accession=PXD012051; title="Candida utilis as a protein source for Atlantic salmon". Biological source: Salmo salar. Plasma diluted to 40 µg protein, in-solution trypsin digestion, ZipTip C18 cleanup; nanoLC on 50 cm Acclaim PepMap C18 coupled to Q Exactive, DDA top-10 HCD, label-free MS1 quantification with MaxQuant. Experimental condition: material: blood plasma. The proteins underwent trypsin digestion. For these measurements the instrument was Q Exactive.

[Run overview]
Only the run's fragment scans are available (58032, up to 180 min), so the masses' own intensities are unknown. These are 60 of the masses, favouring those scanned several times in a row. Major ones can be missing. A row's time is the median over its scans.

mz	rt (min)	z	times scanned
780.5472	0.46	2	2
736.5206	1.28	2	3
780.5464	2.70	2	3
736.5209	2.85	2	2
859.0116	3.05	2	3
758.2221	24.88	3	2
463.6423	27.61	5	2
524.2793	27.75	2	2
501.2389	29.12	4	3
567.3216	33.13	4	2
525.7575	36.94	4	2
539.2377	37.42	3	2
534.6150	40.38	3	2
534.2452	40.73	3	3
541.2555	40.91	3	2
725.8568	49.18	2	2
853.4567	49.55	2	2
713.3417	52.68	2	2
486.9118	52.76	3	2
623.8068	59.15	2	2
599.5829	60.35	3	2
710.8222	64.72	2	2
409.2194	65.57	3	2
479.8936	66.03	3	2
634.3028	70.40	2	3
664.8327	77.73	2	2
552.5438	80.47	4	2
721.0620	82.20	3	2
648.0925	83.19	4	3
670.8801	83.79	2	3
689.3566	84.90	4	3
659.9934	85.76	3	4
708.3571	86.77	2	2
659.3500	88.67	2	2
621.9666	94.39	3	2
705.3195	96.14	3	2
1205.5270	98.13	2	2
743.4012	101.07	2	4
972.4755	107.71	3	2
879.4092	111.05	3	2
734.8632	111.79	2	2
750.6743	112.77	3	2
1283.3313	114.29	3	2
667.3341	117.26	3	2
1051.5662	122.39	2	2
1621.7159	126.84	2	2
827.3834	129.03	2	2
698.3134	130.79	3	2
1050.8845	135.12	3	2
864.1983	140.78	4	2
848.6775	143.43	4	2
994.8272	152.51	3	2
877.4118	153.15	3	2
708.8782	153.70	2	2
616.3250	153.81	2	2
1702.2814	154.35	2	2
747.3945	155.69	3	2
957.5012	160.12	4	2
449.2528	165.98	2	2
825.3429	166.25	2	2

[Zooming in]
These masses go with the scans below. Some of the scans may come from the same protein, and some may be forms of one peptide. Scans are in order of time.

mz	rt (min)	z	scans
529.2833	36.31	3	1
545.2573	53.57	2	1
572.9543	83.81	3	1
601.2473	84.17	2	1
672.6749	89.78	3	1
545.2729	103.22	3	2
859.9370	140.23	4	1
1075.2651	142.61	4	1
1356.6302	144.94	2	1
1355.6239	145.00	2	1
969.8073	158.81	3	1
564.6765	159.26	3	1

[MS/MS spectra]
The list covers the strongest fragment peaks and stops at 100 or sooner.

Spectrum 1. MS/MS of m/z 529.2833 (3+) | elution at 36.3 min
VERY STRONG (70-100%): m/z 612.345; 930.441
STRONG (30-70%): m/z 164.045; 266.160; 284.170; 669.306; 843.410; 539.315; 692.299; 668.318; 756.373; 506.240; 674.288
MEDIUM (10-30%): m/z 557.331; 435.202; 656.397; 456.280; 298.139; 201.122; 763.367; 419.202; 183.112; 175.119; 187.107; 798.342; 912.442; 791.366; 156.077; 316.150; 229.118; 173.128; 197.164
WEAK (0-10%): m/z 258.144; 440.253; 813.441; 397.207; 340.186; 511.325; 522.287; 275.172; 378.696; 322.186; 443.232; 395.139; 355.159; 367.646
Proposed peptide: KIDVTVSSAQC(cam)LHK (90%)
Peak annotations:
- y2-H2O, 266.16
- y2, 284.17
- internal-DVT-H2O, 298.14
- internal-DVT, 316.15
- b3-NH3, 340.19
- y6++, 378.70
- b4, 456.28
- b5-H2O, 539.32
- b5, 557.33
- b6, 656.40
- y5-NH3, 668.32
- y6, 756.37
- b8-NH3, 813.44
- y7, 843.41
- y8-H2O, 912.44
- y8, 930.44

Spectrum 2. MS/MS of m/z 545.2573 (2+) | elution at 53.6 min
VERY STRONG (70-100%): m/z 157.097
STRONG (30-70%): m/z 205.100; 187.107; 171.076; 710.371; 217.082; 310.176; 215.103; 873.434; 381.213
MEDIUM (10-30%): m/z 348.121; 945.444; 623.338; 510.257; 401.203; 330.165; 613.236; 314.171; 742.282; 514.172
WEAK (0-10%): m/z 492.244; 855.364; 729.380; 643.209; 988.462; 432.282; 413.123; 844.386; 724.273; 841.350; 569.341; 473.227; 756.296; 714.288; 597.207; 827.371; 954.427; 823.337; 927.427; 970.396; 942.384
Proposed peptide: TDYSLEAYK (99%)
Peak annotations:
- b2, 217.08
- y2, 310.18
- internal-LEA, 314.17
- internal-SLE, 330.17
- y3, 381.21
- internal-SLEA, 401.20
- y4-H2O, 492.24
- y4, 510.26
- y5, 623.34
- y6, 710.37
- y7, 873.43
- y8, 988.46

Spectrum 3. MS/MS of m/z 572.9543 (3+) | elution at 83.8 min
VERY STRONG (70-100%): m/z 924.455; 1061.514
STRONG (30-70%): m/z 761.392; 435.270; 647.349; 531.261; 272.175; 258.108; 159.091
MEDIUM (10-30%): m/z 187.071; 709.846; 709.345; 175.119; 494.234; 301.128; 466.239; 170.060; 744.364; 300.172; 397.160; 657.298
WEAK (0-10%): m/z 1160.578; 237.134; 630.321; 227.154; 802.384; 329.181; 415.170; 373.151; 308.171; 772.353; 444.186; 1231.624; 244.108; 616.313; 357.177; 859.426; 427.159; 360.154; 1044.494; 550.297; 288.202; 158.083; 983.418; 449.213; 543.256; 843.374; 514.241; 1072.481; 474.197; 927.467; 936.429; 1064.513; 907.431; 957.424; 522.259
Proposed peptide: LWGEAVHYNPDFIR (99%)
Peak annotations:
- immonium W, 159.09
- y1, 175.12
- internal-GE, 187.07
- internal-VH, 237.13
- internal-WG, 244.11
- internal-GEA, 258.11
- a2, 272.18
- y2, 288.20
- b2, 300.17
- internal-HY, 301.13
- internal-AVH, 308.17
- internal-GEAV, 357.18
- internal-PDF, 360.15
- internal-WGE, 373.15
- internal-HYN, 415.17
- y3, 435.27
- internal-WGEA, 444.19
- internal-NPDF, 474.20
- internal-VHYN, 514.24
- y8-H2O++, 522.26
- y8++, 531.26
- y4, 550.30
- y10++, 616.31
- y5-NH3, 630.32
- y5, 647.35
- y12++, 709.35
- y12++ iso1, 709.85
- y6-NH3, 744.36
- y6, 761.39
- y13++, 802.38
- y7-NH3, 907.43
- y7, 924.46
- y8-NH3, 1044.49
- y8, 1061.51
- y9, 1160.58
- y10, 1231.62

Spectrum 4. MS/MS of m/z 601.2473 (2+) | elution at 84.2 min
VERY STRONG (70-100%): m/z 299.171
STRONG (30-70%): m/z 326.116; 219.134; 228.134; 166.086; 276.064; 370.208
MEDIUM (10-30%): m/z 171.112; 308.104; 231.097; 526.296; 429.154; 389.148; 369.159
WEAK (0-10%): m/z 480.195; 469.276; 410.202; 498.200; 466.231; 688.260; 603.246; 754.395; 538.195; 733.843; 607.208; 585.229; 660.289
Proposed peptide: GLQMETTDC(cam)F (99%)
Peak annotations:
- y1, 166.09
- b2, 171.11
- internal-ET, 231.10
- internal-DC(cam), 276.06
- b3, 299.17
- y2-H2O, 308.10
- y2, 326.12
- internal-QME, 389.15

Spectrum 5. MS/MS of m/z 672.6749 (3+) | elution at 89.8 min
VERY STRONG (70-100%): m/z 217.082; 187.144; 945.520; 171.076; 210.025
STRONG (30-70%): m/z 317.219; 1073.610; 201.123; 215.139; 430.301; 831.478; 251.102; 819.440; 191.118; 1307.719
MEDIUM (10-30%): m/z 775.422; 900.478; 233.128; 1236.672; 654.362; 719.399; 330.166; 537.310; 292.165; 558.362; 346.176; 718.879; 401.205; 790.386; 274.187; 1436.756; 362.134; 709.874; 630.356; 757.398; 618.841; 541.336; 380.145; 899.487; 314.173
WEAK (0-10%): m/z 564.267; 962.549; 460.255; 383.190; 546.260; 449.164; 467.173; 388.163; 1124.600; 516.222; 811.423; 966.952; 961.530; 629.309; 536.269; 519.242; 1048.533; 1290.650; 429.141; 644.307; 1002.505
Relative to scan 2, the neutral mass is about 926.50 Da heavier. The peaks in common include scan 2's b2. Moved by the same mass: scan 2's y2 to 1236.67 (y10 here), y3 to 1307.72 (y11 here), y4 to 1436.76 (y12 here).
Proposed peptide: TDYSLEAYKNC(cam)LQIGLK (99%)
Peak annotations:
- internal-SL, 201.12
- b2, 217.08
- internal-YS, 251.10
- internal-YK, 292.17
- internal-LEA, 314.17
- y3, 317.22
- internal-SLE, 330.17
- b3-H2O, 362.13
- b3, 380.15
- internal-NC(cam)L, 388.16
- internal-SLEA, 401.21
- y4, 430.30
- b4-H2O, 449.16
- b4, 467.17
- internal-NC(cam)LQ, 516.22
- y9++, 537.31
- y5-NH3, 541.34
- y5, 558.36
- y10++, 618.84
- y11++, 654.36
- y12-H2O++, 709.87
- y12++, 718.88
- y13++, 775.42
- y7, 831.48
- y15++, 900.48
- y8, 945.52
- y9, 1073.61
- y10, 1236.67
- y11, 1307.72
- y12, 1436.76

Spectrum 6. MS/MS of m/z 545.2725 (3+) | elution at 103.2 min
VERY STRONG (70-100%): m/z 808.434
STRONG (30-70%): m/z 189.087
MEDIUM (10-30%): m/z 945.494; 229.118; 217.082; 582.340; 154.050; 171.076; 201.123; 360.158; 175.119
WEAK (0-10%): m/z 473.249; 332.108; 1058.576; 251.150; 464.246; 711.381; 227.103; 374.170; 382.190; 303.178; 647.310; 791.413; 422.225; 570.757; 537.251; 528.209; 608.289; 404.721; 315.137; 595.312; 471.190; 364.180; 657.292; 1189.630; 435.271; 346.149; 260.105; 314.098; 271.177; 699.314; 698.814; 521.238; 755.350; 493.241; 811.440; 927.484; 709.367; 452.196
Proposed peptide: SEDLMLHPEFFLR (99%)
Peak annotations:
- y1, 175.12
- a2, 189.09
- internal-DL-CO, 201.12
- b2, 217.08
- internal-PE, 227.10
- internal-DL, 229.12
- internal-LH, 251.15
- y2-NH3, 271.18
- b3-H2O, 314.10
- b3, 332.11
- internal-DLM, 360.16
- internal-PEF, 374.17
- internal-MLH, 382.19
- y6++, 404.72
- y3, 435.27
- y7-H2O++, 464.25
- y7++, 473.25
- internal-PEFF, 521.24
- y4, 582.34
- y9++, 595.31
- y11++, 709.37
- y5, 711.38
- y6-NH3, 791.41
- y6, 808.43
- y7-H2O, 927.48
- y7, 945.49
- y8, 1058.58

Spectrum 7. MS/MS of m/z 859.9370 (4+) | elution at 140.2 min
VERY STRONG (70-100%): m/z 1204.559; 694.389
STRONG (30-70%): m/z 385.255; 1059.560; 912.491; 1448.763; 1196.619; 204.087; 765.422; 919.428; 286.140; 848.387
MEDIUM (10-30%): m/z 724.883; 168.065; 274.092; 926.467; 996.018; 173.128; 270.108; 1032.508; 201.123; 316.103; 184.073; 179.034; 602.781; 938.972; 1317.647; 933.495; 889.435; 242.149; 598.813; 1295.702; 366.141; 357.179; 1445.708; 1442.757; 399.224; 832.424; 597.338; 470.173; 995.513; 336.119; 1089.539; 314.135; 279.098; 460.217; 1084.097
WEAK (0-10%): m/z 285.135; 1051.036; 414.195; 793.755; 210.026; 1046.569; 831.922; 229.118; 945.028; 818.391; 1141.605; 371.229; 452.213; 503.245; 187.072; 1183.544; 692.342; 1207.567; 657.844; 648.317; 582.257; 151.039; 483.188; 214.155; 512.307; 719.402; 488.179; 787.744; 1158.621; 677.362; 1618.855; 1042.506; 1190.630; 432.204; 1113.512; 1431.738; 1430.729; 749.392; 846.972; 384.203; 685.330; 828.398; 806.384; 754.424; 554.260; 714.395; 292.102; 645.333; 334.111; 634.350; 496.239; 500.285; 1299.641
Proposed peptide: unassigned

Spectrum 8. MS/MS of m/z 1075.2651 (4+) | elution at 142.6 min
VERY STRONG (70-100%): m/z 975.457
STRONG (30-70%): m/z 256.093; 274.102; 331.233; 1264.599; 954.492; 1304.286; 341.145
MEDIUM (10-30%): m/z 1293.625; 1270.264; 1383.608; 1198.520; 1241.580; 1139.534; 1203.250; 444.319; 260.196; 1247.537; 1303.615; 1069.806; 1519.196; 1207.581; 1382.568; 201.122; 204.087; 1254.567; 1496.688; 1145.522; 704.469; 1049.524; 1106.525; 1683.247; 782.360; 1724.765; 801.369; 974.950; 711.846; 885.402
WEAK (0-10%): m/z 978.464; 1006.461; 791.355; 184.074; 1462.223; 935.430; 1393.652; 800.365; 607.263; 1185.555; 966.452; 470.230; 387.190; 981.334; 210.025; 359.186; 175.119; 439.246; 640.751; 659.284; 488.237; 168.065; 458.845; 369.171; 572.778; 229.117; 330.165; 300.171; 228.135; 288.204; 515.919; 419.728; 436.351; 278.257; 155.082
Proposed peptide: GTDLTSDTAHFLDHSLGLSDDLGELFDRGDDC(cam)DFLIAIK selected as M+3 (90%)
Peak annotations:
- b3-H2O, 256.09
- y2, 260.20
- b3, 274.10
- internal-TDL, 330.17
- y3, 331.23
- b4-H2O, 369.17
- b4, 387.19
- y4, 444.32
- b5-H2O, 470.23
- b5, 488.24
- y6, 704.47
- y12++, 711.85
- b8, 791.36
- y19++, 1106.53
- y21++, 1207.58
- b12-H2O, 1241.58
- y35+++, 1303.62

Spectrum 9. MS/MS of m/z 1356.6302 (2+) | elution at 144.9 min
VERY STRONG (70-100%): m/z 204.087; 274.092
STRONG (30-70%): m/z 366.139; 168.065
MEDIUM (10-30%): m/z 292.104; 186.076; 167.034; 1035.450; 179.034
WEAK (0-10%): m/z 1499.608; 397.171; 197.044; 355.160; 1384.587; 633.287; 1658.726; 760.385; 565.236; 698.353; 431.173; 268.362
Proposed peptide: IVPSPDWFLGVDSFDLC(cam)EGDQWK selected as M+2 (60%) / another sequence or form (40%)
Peak annotations:
- y5, 633.29
- y8, 1035.45
- y11, 1384.59
- y12, 1499.61

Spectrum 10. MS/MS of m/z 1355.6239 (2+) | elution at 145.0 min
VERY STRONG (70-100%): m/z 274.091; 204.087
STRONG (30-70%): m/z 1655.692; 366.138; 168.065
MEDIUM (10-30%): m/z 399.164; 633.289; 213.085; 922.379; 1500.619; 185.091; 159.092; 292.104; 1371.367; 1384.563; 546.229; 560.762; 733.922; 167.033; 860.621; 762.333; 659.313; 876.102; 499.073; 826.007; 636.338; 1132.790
Proposed peptide: IVPSPDWFLGVDSFDLC(cam)EGDQWK (60%) / another sequence or form (40%)
Peak annotations:
- immonium W, 159.09
- internal-PDW, 399.16
- internal-PDWF, 546.23
- y5, 633.29
- internal-PDWFL, 659.31
- y6, 762.33
- y7, 922.38
- y11, 1384.56
- y14, 1655.69

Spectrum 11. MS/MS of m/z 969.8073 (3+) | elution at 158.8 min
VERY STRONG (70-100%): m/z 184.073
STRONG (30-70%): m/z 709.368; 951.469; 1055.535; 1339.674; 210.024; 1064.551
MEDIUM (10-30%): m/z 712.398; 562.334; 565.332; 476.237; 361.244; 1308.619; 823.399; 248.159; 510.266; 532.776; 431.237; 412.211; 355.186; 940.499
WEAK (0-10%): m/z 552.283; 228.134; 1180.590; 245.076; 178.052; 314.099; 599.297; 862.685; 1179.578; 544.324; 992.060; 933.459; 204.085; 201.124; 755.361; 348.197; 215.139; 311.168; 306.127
Proposed peptide: TLTC(cam)ITTC(cam)TLTDNPTFIWYKNGQR selected as M+3 (60%) / another sequence or form (40%)
Peak annotations:
- b2, 215.14
- y7++, 476.24
- y8++, 532.78
- y7, 951.47
- y8, 1064.55

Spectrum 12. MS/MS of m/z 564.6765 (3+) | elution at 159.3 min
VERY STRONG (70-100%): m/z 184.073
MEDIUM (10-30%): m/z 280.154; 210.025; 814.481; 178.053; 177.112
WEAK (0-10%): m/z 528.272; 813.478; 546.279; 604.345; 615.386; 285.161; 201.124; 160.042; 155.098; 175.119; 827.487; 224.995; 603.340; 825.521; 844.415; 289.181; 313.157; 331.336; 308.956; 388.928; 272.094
Proposed peptide: unassigned

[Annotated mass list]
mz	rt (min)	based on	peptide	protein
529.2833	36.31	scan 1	KIDVTVSSAQC(cam)LHK	LG3BP
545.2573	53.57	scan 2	TDYSLEAYK	c8b
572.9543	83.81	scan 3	LWGEAVHYNPDFIR	c8b
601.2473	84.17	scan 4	GLQMETTDC(cam)F	c8b
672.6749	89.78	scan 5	TDYSLEAYKNC(cam)LQIGLK	c8b
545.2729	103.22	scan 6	SEDLMLHPEFFLR	c8b
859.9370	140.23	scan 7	unknown	-
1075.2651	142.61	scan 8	GTDLTSDTAHFLDHSLGLSDDLGELFDRGDDC(cam)DFLIAIK selected as M+3	LG3BP
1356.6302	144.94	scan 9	IVPSPDWFLGVDSFDLC(cam)EGDQWK selected as M+2 (uncertain)	SPON2, if the peptide is right
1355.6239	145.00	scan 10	IVPSPDWFLGVDSFDLC(cam)EGDQWK (uncertain)	SPON2, if the peptide is right
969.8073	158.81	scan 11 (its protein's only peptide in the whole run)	TLTC(cam)ITTC(cam)TLTDNPTFIWYKNGQR selected as M+3 (uncertain)	B-cell receptor CD22 (A0ABM3EEA9), if the peptide is right (rests on one peptide)
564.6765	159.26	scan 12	unknown	-

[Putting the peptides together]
- Scans 1 and 8: 2 peptides of Galectin-3-binding protein (LG3BP, B5X3W8). These scans cover residues 142-180 and 244-257 of its 597 residues.
- Scans 2, 3, 4, 5 and 6: 5 peptides of Complement component C8 beta chain (c8b, A0A1S3R506). These scans cover residues 959-971, 1019-1035, 1102-1115 and 1233-1242 of its 1242 residues.